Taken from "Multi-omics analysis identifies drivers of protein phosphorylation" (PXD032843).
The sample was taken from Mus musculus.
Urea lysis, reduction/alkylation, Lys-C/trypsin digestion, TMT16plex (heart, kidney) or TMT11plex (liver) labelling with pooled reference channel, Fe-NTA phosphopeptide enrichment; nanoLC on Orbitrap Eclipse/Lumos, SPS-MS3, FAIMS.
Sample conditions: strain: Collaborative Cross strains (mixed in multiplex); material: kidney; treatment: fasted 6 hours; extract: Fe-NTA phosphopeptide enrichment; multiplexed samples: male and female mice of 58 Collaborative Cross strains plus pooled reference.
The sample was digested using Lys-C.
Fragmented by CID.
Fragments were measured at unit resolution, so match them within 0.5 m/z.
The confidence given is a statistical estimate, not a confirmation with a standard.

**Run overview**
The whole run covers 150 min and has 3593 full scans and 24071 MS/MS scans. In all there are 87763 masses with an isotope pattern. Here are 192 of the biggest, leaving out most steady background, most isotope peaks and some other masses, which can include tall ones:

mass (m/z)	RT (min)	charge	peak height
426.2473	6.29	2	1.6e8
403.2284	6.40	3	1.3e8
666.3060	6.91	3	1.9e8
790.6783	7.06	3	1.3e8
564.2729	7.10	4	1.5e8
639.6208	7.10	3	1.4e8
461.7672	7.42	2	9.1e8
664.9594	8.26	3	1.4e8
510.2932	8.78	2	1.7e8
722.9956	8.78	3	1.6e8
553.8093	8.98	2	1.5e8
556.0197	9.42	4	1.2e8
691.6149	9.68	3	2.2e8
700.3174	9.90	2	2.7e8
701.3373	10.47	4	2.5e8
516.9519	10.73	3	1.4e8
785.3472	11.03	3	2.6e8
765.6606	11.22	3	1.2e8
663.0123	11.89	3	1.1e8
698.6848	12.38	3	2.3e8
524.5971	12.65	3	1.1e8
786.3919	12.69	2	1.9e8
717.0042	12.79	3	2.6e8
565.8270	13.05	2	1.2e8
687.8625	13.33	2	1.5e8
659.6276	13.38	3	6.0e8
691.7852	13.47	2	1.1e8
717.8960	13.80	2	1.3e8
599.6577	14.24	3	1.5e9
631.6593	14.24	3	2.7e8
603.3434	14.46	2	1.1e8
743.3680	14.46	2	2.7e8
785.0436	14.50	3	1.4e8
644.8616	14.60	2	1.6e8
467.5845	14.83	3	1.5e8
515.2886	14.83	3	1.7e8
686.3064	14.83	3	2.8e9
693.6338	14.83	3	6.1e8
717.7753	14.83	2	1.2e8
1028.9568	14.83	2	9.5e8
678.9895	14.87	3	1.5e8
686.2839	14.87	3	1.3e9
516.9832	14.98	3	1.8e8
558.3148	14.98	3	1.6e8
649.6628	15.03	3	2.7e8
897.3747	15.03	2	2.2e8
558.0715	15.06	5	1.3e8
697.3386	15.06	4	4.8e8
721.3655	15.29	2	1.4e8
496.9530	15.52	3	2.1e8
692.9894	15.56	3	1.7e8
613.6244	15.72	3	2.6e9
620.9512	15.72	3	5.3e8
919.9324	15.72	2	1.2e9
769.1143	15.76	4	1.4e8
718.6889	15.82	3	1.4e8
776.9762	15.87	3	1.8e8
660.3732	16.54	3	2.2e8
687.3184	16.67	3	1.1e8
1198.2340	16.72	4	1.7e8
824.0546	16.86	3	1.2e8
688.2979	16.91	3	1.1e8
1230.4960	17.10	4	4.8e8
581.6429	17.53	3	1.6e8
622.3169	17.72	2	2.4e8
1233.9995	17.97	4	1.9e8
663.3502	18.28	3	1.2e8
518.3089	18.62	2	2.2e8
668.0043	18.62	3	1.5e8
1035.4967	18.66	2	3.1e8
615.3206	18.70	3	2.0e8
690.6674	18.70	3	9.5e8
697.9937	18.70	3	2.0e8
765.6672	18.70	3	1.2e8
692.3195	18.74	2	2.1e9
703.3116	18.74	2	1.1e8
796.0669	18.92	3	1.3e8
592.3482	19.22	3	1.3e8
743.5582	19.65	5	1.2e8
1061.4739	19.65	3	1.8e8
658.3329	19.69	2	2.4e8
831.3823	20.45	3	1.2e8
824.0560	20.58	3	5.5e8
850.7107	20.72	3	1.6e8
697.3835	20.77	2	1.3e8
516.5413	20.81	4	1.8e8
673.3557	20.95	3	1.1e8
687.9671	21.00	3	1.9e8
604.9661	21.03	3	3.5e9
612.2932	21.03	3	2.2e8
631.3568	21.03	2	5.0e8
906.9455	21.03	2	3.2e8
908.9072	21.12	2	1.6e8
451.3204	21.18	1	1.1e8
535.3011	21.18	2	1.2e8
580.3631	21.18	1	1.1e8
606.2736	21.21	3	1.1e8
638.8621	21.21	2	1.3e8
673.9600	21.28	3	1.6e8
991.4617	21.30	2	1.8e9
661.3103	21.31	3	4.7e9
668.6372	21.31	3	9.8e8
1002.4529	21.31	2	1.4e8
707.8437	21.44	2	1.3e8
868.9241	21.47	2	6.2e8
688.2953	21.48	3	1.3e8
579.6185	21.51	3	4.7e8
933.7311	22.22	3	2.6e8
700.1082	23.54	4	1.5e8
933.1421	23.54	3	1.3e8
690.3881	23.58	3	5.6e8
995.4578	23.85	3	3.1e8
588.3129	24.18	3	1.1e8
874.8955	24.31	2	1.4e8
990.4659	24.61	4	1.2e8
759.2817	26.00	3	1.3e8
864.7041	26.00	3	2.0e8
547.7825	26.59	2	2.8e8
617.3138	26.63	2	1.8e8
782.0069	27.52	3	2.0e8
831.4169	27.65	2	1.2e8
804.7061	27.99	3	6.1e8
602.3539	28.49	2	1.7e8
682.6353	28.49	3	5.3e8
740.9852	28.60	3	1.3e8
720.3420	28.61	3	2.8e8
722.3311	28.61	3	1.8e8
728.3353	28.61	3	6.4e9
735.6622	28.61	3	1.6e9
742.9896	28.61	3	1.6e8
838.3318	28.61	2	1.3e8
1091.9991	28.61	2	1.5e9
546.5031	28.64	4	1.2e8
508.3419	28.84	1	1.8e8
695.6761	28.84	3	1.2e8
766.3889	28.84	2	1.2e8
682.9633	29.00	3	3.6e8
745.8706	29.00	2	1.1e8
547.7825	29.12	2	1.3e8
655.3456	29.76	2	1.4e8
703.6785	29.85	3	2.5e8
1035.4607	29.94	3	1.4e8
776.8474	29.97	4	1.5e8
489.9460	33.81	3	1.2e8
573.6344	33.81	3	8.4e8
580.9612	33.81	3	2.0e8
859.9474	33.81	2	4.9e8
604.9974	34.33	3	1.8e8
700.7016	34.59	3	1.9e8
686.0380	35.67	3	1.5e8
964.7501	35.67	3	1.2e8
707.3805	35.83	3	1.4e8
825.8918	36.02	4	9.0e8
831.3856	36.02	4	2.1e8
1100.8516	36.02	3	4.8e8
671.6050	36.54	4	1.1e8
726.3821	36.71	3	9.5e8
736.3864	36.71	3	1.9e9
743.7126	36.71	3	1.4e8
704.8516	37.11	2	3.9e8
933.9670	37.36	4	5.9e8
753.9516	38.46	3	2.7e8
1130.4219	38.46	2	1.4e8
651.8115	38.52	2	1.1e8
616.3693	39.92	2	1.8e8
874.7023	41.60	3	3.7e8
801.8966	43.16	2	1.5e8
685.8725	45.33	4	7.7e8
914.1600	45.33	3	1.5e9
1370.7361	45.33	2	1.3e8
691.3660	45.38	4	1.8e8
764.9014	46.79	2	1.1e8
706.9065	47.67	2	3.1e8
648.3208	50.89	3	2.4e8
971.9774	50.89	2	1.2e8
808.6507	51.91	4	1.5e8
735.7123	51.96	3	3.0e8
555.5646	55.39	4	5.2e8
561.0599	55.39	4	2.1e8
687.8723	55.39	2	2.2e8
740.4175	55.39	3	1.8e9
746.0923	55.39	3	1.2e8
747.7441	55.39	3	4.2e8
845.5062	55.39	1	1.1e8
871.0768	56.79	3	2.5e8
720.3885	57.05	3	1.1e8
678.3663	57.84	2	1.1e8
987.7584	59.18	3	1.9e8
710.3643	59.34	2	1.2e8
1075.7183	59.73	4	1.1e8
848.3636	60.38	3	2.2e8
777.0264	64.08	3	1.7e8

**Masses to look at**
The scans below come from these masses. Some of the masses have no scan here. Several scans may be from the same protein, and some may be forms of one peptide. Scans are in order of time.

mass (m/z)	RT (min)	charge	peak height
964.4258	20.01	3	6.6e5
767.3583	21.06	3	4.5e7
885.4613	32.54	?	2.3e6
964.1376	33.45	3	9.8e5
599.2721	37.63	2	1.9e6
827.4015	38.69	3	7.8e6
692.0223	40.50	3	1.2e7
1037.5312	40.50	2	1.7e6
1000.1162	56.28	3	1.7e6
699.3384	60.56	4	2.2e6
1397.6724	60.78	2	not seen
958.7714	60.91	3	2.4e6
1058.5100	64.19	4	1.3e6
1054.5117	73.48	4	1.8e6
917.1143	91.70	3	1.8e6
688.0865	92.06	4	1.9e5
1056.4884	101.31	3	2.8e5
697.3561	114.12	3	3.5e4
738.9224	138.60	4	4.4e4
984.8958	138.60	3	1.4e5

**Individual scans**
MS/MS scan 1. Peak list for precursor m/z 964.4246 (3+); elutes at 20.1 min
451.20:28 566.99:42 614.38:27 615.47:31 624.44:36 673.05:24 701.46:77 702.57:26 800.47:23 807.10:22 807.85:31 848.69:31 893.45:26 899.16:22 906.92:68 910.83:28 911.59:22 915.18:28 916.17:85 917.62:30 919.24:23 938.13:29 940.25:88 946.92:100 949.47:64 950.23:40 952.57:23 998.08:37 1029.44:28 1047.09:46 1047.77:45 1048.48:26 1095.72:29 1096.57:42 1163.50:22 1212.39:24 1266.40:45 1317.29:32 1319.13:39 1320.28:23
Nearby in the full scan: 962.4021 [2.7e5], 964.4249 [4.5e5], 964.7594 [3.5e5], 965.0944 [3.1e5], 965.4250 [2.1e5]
Possible sequences:
1. (tmtpro)-EDRENS(ph)DDTEEEEEVSYK(tmtpro) (confidence 90%)
Peak labels:
451.20	y1
614.38	y2
701.46	y3
800.47	y4
1029.44	y14^2
917.62	b12^2
1095.72	b15^2
566.99	b7-H3PO4^2
624.44	b8-H3PO4^2
702.57	y3 M+1

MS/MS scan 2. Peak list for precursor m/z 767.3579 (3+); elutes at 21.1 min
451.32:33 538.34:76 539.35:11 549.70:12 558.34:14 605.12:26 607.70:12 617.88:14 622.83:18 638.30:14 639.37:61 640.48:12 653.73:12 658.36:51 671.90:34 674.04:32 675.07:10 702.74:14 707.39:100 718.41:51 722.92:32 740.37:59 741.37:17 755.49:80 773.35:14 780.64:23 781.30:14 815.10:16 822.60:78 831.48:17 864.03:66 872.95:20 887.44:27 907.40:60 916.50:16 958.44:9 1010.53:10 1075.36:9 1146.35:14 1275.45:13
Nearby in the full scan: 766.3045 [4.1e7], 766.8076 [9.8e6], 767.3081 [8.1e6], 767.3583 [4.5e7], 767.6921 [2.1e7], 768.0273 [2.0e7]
Possible sequences:
1. (tmtpro)-THS(ph)DASDDEAFTTSK(tmtpro) (confidence 55%)
2. (tmtpro)-THSDAS(ph)DDEAFTTSK(tmtpro) (confidence 40%)
These differ only in where the modification sits.
Peak labels, assuming the first:
451.32	y1
538.34	y2
639.37	y3
740.37	y4
887.44	y5
958.44	y6
702.74	y10^2
549.70	b7^2
607.70	b8^2
671.90	b9^2
707.39	b10^2
780.64	b11^2
831.48	b12^2
558.34	b8-H3PO4^2
622.83	b9-H3PO4^2
658.36	b10-H3PO4^2
872.95	b13-H2O^2
916.50	b14-H2O^2
539.35	y2 M+1
640.48	y3 M+1
741.37	y4 M+1

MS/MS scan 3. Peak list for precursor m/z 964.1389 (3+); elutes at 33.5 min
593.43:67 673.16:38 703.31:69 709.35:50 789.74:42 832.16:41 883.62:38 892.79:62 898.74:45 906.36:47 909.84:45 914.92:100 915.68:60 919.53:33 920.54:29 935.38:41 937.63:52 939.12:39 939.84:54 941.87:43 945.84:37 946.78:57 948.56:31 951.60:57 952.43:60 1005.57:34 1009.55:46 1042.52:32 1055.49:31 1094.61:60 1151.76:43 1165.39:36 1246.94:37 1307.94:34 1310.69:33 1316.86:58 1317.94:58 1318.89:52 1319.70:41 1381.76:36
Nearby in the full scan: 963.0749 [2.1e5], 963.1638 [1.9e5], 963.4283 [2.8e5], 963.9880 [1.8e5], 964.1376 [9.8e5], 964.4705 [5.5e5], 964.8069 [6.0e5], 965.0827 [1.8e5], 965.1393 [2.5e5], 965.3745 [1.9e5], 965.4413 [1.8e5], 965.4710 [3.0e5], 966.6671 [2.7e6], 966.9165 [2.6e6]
Possible sequences:
1. (tmtpro)-SVPDSIGRS(ph)PESEGVGAGDEEK(tmtpro) (confidence 80%)
2. (tmtpro)-SVPDS(ph)IGRSPESEGVGAGDEEK(tmtpro) (confidence 5%)
These differ only in where the modification sits.
Peak labels, assuming the first:
709.35	y3
952.43	y6
1009.55	y7
1165.39	y9
1381.76	y11
1094.61	y18^2
703.31	b4
941.87	b15^2
1005.57	b17^2
593.43	b9-H3PO4^2

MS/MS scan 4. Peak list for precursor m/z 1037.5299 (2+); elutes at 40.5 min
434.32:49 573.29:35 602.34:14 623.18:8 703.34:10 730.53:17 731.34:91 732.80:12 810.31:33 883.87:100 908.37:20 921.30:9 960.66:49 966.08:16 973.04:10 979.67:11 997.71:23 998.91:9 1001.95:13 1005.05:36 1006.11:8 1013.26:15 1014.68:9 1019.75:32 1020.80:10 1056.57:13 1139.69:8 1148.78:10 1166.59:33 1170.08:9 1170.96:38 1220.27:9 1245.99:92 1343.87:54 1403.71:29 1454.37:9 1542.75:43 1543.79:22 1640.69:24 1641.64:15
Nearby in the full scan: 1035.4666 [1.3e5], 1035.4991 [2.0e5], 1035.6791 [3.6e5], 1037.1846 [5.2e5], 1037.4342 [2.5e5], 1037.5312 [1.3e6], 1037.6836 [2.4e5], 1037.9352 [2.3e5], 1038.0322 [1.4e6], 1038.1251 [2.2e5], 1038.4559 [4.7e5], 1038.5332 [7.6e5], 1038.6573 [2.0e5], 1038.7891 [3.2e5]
Possible sequences:
1. (tmtpro)-EPAEPPLQPAS(ph)PTLSR (confidence 90%)
Peak labels:
573.29	y5
908.37	y8
1343.87	y12
1640.69	y15
434.32	b1
602.34	b3
731.34	b4
1166.59	b8
1542.75	y15-H3PO4
1403.71	b11-H3PO4
703.34	a4
810.31	y8-H3PO4 or b5-H2O
1641.64	y15 M+1

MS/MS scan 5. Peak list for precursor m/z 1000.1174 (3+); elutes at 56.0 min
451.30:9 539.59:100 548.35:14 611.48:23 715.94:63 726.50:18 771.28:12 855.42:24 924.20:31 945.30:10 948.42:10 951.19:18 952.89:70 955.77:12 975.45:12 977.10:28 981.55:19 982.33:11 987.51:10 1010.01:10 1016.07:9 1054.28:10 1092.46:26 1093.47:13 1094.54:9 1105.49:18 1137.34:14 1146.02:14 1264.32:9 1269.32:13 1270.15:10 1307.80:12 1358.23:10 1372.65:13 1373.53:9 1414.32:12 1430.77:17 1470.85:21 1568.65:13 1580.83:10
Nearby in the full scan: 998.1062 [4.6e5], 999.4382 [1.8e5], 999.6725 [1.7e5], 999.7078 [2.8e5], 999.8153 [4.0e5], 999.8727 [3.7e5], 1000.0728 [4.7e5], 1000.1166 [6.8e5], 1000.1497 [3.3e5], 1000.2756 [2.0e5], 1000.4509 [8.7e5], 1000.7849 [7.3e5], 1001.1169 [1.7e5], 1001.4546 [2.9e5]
Possible sequences:
1. (tmtpro)-GYTS(ph)EDDTWEPEVHLEDC(cam)K(tmtpro) (confidence 65%)
2. (tmtpro)-GYT(ph)SEDDTWEPEVHLEDC(cam)K(tmtpro) (confidence 30%)
These differ only in where the modification sits.
Peak labels, assuming the first:
451.30	y1
611.48	y2
726.50	y3
855.42	y4
1105.49	y6
1430.77	y9
715.94	y9^2
924.20	y12^2
981.55	y13^2
1568.65	b10
1016.07	b14^2
1137.34	b16^2

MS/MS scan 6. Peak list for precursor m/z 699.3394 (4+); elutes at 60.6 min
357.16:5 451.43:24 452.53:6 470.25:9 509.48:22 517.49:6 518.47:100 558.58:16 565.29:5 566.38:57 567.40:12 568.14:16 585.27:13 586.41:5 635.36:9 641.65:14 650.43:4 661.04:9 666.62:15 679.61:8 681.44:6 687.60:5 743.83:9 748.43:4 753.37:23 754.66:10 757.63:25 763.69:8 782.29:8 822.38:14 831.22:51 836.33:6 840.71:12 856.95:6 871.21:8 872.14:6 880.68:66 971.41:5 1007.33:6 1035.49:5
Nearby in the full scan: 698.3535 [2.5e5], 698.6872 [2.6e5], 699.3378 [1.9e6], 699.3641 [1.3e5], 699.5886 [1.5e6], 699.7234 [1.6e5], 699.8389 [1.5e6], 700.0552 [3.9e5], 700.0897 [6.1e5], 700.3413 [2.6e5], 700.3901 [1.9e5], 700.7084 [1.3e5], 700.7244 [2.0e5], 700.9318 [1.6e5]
Possible sequences:
1. (tmtpro)-AS(ph)PITNDGEDEFVPSDGLDK(tmtpro) (confidence 95%)
Peak labels:
451.43	y1
566.38	y2
679.61	y3
1035.49	y7
518.47	y7^2
568.14	y8^2
641.65	y9^2
763.69	y11^2
971.41	y15^2
753.37	b4
635.36	b9^2
757.63	b11^2
831.22	b12^2
880.68	b13^2
754.66	y11-H2O^2
748.43	b11-H2O^2
782.29	b12-H3PO4^2
452.53	y1 M+1
567.40	y2 M+1

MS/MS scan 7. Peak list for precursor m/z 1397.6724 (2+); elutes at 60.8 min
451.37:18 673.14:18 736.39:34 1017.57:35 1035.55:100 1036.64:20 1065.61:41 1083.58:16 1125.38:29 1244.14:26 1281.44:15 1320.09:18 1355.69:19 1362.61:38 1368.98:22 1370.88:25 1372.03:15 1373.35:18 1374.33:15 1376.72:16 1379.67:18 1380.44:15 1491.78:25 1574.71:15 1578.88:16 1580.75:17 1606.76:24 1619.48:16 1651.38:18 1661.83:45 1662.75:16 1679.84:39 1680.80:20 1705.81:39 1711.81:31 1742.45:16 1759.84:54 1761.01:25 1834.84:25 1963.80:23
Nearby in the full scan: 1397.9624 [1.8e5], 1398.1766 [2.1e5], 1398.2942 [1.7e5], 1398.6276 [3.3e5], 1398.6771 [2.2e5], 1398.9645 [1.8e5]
Possible sequences:
1. (tmtpro)-AS(ph)PITNDGEDEFVPSDGLDK(tmtpro) (confidence 65%)
2. (tmtpro)-ASPIT(ph)NDGEDEFVPSDGLDK(tmtpro) (confidence 20%)
These differ only in where the modification sits.
Peak labels, assuming the first:
451.37	y1
736.39	y4
1035.55	y7
1281.44	y9
1711.81	y13
1083.58	b7
1759.84	b13
1017.57	y7-H2O
1065.61	b7-H2O
1661.83	b13-H3PO4
1036.64	y7 M+1
1662.75	b13-H3PO4 M+1
1761.01	b13 M+1

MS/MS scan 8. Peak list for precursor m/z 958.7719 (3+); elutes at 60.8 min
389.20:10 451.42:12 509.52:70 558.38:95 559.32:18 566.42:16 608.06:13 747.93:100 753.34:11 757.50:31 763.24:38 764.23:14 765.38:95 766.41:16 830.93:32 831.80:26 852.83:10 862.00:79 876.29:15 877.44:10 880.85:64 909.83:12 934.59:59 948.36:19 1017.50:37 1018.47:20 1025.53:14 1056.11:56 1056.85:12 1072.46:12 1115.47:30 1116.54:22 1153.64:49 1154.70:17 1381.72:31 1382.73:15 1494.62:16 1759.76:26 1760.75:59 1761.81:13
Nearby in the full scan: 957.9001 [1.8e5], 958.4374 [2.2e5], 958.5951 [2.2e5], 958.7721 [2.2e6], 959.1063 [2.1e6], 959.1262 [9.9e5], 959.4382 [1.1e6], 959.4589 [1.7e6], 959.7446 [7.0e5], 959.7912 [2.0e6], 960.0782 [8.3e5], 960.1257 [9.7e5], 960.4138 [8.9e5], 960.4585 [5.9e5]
Relative to scan 6, the neutral mass is about 79.97 Da heavier. The peaks in common include scan 6's b4, b11^2, b12^2, b13^2, y1 and y2. Shifted by that mass, divided by the ion's charge: that scan's y7 to 1115.47, y7^2 to 558.38, y8^2 to 608.06.
Possible sequences:
1. (tmtpro)-AS(ph)PITNDGEDEFVPS(ph)DGLDK(tmtpro) (confidence 85%)
Peak labels:
451.42	y1
566.42	y2
1115.47	y7
558.38	y7^2
608.06	y8^2
753.34	b4
757.50	b11^2
830.93	b12^2
1759.76	b13
880.85	b13^2
1017.50	y7-H3PO4
509.52	y7-H3PO4^2 or y6^2

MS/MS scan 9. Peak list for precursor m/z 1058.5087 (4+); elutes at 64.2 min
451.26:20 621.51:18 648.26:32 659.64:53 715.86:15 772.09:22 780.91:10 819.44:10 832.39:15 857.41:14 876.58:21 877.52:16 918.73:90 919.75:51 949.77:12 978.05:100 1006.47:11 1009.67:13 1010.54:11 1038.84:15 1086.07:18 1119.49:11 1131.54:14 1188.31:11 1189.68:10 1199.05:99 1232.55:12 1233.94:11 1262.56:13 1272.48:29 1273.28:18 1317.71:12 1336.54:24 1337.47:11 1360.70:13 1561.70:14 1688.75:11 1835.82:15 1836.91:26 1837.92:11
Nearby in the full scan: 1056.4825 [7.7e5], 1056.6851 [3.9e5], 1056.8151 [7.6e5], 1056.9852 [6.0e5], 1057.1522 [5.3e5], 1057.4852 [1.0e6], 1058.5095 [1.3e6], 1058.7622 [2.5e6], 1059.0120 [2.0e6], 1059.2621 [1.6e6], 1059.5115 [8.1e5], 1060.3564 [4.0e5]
Possible sequences:
1. (tmtpro)-EVDPSTGELQSLQM(ox)PESEGPSS(ph)LDPSQEGPTGLK(tmtpro) (confidence 30%)
2. (tmtpro)-EVDPSTGELQSLQM(ox)PES(ph)EGPSSLDPSQEGPTGLK(tmtpro) (confidence 30%)
3. (tmtpro)-EVDPSTGELQSLQM(ox)PESEGPS(ph)SLDPSQEGPTGLK(tmtpro) (confidence 30%)
These differ only in where the modification sits.
Peak labels, assuming the first:
451.26	y1
621.51	y3
819.44	y5
876.58	y6
1317.71	y10
659.64	y10^2
857.41	y13^2
1199.05	y20^2
1272.48	y21^2
1336.54	y22^2
648.26	b3
832.39	b5
1119.49	b8
1232.55	b9
1360.70	b10
780.91	b12^2
1688.75	b13
1835.82	b14
918.73	b14^2
1189.68	y20-H2O^2

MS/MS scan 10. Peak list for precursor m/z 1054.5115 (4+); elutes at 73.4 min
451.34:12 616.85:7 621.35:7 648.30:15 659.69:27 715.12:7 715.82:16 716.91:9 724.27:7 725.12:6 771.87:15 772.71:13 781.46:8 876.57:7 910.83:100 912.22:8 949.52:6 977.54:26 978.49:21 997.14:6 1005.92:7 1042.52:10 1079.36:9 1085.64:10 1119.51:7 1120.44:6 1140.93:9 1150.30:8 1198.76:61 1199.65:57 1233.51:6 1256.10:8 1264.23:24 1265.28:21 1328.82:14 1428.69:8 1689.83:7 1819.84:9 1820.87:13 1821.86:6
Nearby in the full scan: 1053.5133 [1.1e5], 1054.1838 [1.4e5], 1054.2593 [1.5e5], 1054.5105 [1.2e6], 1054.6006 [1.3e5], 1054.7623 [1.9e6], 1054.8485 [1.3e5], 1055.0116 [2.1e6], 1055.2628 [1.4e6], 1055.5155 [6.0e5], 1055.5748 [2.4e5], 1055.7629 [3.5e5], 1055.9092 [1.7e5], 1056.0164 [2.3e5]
Possible sequences:
1. (tmtpro)-EVDPSTGELQSLQMPESEGPS(ph)SLDPSQEGPTGLK(tmtpro) (confidence 40%)
2. (tmtpro)-EVDPSTGELQSLQMPESEGPSS(ph)LDPSQEGPTGLK(tmtpro) (confidence 35%)
3. (tmtpro)-EVDPSTGELQSLQMPES(ph)EGPSSLDPSQEGPTGLK(tmtpro) (confidence 10%)
These differ only in where the modification sits.
Peak labels, assuming the first:
451.34	y1
621.35	y3
876.57	y6
659.69	y10^2
977.54	y16^2
1085.64	y18^2
1150.30	y19^2
1198.76	y20^2
1264.23	y21^2
648.30	b3
1119.51	b8
616.85	b9^2
1819.84	b14
910.83	b14^2
1140.93	y19-H2O^2
1689.83	b29-H2O^2
1120.44	b8 M+1
1820.87	b14 M+1

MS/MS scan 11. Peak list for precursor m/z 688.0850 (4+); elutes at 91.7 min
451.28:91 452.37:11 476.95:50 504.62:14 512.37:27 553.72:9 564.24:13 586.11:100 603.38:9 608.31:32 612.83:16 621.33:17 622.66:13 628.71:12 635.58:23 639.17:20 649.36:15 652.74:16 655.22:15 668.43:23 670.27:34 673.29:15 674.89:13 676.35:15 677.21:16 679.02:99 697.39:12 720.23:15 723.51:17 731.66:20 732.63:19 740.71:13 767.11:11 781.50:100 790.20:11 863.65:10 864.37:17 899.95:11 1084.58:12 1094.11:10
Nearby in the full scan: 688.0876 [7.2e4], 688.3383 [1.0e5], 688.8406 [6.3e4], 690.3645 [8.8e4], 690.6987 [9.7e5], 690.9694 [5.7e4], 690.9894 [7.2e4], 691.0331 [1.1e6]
Possible sequences:
1. (tmtpro)-FDS(ph)NEEDTASVFAPSFGLK(tmtpro) (confidence 95%)
Peak labels:
451.28	y1
564.24	y2
621.33	y3
476.95	y6^2
512.37	y7^2
586.11	y8^2
635.58	y9^2
679.02	y10^2
697.39	b9^2
740.71	b10^2
790.20	b11^2
603.38	y3-H2O
781.50	b11-H2O^2
1084.58	b17-H2O^2

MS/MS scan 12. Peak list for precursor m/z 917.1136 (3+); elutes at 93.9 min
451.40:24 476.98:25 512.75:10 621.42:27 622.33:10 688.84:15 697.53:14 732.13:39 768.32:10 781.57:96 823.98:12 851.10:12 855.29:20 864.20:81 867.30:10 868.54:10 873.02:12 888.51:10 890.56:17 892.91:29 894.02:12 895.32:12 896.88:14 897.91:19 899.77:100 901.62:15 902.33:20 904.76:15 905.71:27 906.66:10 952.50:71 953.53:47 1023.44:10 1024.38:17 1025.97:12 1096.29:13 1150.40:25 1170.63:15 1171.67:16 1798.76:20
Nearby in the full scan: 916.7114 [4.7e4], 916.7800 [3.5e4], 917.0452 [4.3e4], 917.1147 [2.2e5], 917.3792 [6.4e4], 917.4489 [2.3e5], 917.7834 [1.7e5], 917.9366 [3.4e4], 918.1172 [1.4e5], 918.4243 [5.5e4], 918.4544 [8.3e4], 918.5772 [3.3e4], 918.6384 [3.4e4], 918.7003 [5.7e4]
Possible sequences:
1. (tmtpro)-FDSNEEDTAS(ph)VFAPSFGLK(tmtpro) (confidence 30%)
2. (tmtpro)-FDSNEEDT(ph)ASVFAPSFGLK(tmtpro) (confidence 30%)
3. (tmtpro)-FDS(ph)NEEDTASVFAPSFGLK(tmtpro) (confidence 30%)
These differ only in where the modification sits.
Peak labels, assuming the first:
451.40	y1
621.42	y3
952.50	y6
476.98	y6^2
1023.44	y7
1170.63	y8
864.20	b12^2
899.77	b13^2
1150.40	b18^2
732.13	b10-H2O^2
781.57	b11-H2O^2
890.56	b13-H2O^2
768.32	b4 or y4
622.33	y3 M+1
953.53	y6 M+1

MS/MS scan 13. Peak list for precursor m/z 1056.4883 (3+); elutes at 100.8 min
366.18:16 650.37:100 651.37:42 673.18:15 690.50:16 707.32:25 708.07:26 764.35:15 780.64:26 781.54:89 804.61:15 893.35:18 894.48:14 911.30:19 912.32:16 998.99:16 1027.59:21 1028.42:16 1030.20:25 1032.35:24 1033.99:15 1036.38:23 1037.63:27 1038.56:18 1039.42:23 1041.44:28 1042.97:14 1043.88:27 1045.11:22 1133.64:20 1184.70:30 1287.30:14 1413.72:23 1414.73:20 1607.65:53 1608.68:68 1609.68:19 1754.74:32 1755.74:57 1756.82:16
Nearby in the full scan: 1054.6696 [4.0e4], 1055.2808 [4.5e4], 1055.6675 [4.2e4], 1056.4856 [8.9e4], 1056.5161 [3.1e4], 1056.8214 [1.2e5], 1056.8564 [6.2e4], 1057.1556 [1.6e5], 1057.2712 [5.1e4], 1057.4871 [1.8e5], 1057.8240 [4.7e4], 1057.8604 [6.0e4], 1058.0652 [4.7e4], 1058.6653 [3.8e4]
Possible sequences:
1. (tmtpro)-TSFDQDS(ph)DVDIFPSDFTSEPPALPR (confidence 30%)
2. (tmtpro)-TS(ph)FDQDSDVDIFPSDFTSEPPALPR (confidence 25%)
These differ only in where the modification sits.
Peak labels, assuming the first:
650.37	y6
1413.72	y13
707.32	y13^2
780.64	y14^2
690.50	b9^2
1607.65	b11
804.61	b11^2
1754.74	b12
1027.59	b15^2
1036.38	y19-H3PO4^2
651.37	y6 M+1
1414.73	y13 M+1

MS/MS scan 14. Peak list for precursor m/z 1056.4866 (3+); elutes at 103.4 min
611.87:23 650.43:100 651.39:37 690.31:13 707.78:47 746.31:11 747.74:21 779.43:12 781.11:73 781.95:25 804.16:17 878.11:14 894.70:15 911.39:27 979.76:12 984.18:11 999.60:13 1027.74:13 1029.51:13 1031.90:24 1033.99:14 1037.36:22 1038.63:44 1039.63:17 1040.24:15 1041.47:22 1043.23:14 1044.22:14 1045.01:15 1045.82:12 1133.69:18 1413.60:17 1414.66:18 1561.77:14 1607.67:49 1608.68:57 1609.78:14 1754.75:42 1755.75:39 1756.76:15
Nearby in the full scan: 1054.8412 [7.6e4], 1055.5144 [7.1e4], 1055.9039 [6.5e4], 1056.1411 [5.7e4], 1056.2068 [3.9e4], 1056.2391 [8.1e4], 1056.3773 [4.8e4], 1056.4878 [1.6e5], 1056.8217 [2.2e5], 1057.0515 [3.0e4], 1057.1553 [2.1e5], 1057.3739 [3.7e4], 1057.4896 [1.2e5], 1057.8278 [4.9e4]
Possible sequences:
1. (tmtpro)-TS(ph)FDQDSDVDIFPSDFTSEPPALPR (confidence 45%)
2. (tmtpro)-TSFDQDS(ph)DVDIFPSDFTSEPPALPR (confidence 35%)
3. (tmtpro)-T(ph)SFDQDSDVDIFPSDFTSEPPALPR (confidence 10%)
These differ only in where the modification sits.
Peak labels, assuming the first:
650.43	y6
779.43	y7
1413.60	y13
707.78	y13^2
781.11	y14^2
690.31	b9^2
1607.67	b11
1754.75	b12
878.11	b12^2
1027.74	b15^2
651.39	y6 M+1
1414.66	y13 M+1
1608.68	b11 M+1
1755.75	b12 M+1

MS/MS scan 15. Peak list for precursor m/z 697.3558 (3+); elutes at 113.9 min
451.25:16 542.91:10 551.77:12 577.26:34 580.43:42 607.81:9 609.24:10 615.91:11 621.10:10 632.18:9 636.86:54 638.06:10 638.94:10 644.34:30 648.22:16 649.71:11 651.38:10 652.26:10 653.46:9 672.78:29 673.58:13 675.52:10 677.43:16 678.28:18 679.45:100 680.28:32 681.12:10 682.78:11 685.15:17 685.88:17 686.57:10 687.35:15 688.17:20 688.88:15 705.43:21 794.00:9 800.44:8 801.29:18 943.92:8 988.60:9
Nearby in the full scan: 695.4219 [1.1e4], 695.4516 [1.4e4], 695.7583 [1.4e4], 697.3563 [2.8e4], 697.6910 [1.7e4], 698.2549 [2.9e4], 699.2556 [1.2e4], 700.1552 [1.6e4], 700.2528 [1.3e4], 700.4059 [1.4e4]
Possible sequences:
1. (tmtpro)-GSLDT(ph)MLGLLQSDLSR (confidence 80%)
2. (tmtpro)-GS(ph)LDTMLGLLQSDLSR (confidence 5%)
These differ only in where the modification sits.
Peak labels, assuming the first:
577.26	y5
705.43	y6
988.60	y9
677.43	b4
580.43	b8^2
636.86	b9^2
687.35	y6-H2O
644.34	b10-H3PO4^2

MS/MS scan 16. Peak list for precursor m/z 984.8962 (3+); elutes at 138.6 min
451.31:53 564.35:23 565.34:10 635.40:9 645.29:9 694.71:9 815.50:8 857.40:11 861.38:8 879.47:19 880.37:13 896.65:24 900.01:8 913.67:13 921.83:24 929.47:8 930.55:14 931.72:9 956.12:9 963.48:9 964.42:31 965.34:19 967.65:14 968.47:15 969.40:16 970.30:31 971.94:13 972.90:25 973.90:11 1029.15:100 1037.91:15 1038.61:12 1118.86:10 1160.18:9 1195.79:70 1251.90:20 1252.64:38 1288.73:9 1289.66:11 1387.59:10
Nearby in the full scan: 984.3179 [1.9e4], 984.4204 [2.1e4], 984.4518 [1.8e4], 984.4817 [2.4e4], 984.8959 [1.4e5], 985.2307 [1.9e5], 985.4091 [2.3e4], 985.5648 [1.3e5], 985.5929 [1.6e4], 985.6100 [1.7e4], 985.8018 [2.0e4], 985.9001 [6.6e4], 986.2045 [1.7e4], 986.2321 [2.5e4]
Possible sequences:
1. (tmtpro)-EEIFGPVLVVLETETLDEAIK(tmtpro) (confidence 90%)
Peak labels:
451.31	y1
564.35	y2
635.40	y3
879.47	y5
1195.79	y19^2
1288.73	b9
1387.59	b10
694.71	b10^2
815.50	b12^2
1037.91	b16^2
861.38	y5-H2O
1251.90	b20^2 or y20-NH3^2
565.34	y2 M+1

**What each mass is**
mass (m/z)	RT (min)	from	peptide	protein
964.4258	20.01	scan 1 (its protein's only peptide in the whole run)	(tmtpro)-EDRENS(ph)DDTEEEEEVSYK(tmtpro)	Znf652 (rests on one peptide)
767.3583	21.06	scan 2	(tmtpro)-THS(ph)DASDDEAFTTSK(tmtpro) (site uncertain)	Arhgap5
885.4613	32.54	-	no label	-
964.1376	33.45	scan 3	(tmtpro)-SVPDSIGRS(ph)PESEGVGAGDEEK(tmtpro) (site uncertain)	Mphosph8
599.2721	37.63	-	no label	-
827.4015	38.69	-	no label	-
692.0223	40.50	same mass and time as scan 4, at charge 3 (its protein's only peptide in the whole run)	(tmtpro)-EPAEPPLQPAS(ph)PTLSR	Wnk4 (rests on one peptide)
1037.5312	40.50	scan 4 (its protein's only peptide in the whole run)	(tmtpro)-EPAEPPLQPAS(ph)PTLSR	Wnk4 (rests on one peptide)
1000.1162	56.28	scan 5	(tmtpro)-GYTS(ph)EDDTWEPEVHLEDC(cam)K(tmtpro) (site uncertain)	Mphosph8
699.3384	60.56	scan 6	(tmtpro)-AS(ph)PITNDGEDEFVPSDGLDK(tmtpro)	Top2b
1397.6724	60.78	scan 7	(tmtpro)-AS(ph)PITNDGEDEFVPSDGLDK(tmtpro) (site uncertain)	Top2b
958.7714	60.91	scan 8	(tmtpro)-AS(ph)PITNDGEDEFVPS(ph)DGLDK(tmtpro)	Top2b
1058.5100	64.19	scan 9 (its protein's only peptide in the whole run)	(tmtpro)-EVDPSTGELQSLQM(ox)PESEGPSS(ph)LDPSQEGPTGLK(tmtpro) (site uncertain)	Sqstm1 (rests on one peptide)
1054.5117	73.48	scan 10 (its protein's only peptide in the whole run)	(tmtpro)-EVDPSTGELQSLQMPESEGPS(ph)SLDPSQEGPTGLK(tmtpro) (site uncertain)	Sqstm1 (rests on one peptide)
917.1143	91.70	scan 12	(tmtpro)-FDSNEEDTAS(ph)VFAPSFGLK(tmtpro) (site uncertain)	Top2b
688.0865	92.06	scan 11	(tmtpro)-FDS(ph)NEEDTASVFAPSFGLK(tmtpro)	Top2b
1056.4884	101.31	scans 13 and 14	(tmtpro)-TS(ph)FDQDSDVDIFPSDFTSEPPALPR (site uncertain)	Top2b
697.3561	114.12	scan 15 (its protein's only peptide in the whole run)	(tmtpro)-GSLDT(ph)MLGLLQSDLSR (site uncertain)	Tgfb1i1 (rests on one peptide)
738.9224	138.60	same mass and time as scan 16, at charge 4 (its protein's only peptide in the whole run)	(tmtpro)-EEIFGPVLVVLETETLDEAIK(tmtpro)	Aldh6a1 (rests on one peptide)
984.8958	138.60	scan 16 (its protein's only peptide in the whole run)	(tmtpro)-EEIFGPVLVVLETETLDEAIK(tmtpro)	Aldh6a1 (rests on one peptide)

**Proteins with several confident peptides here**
- Scans 3 and 5: 2 peptides of M-phase phosphoprotein 8 (Mphosph8, Q3TYA6). These scans cover residues 17-38 and 82-100 of its 858 residues.
- Scans 6, 7, 8, 11, 12 and 14: 3 peptides of DNA topoisomerase 2-beta (Top2b, Q64511). These scans cover residues 1386-1405, 1451-1469 and 1562-1586 of its 1612 residues. Scan 13 may belong here too.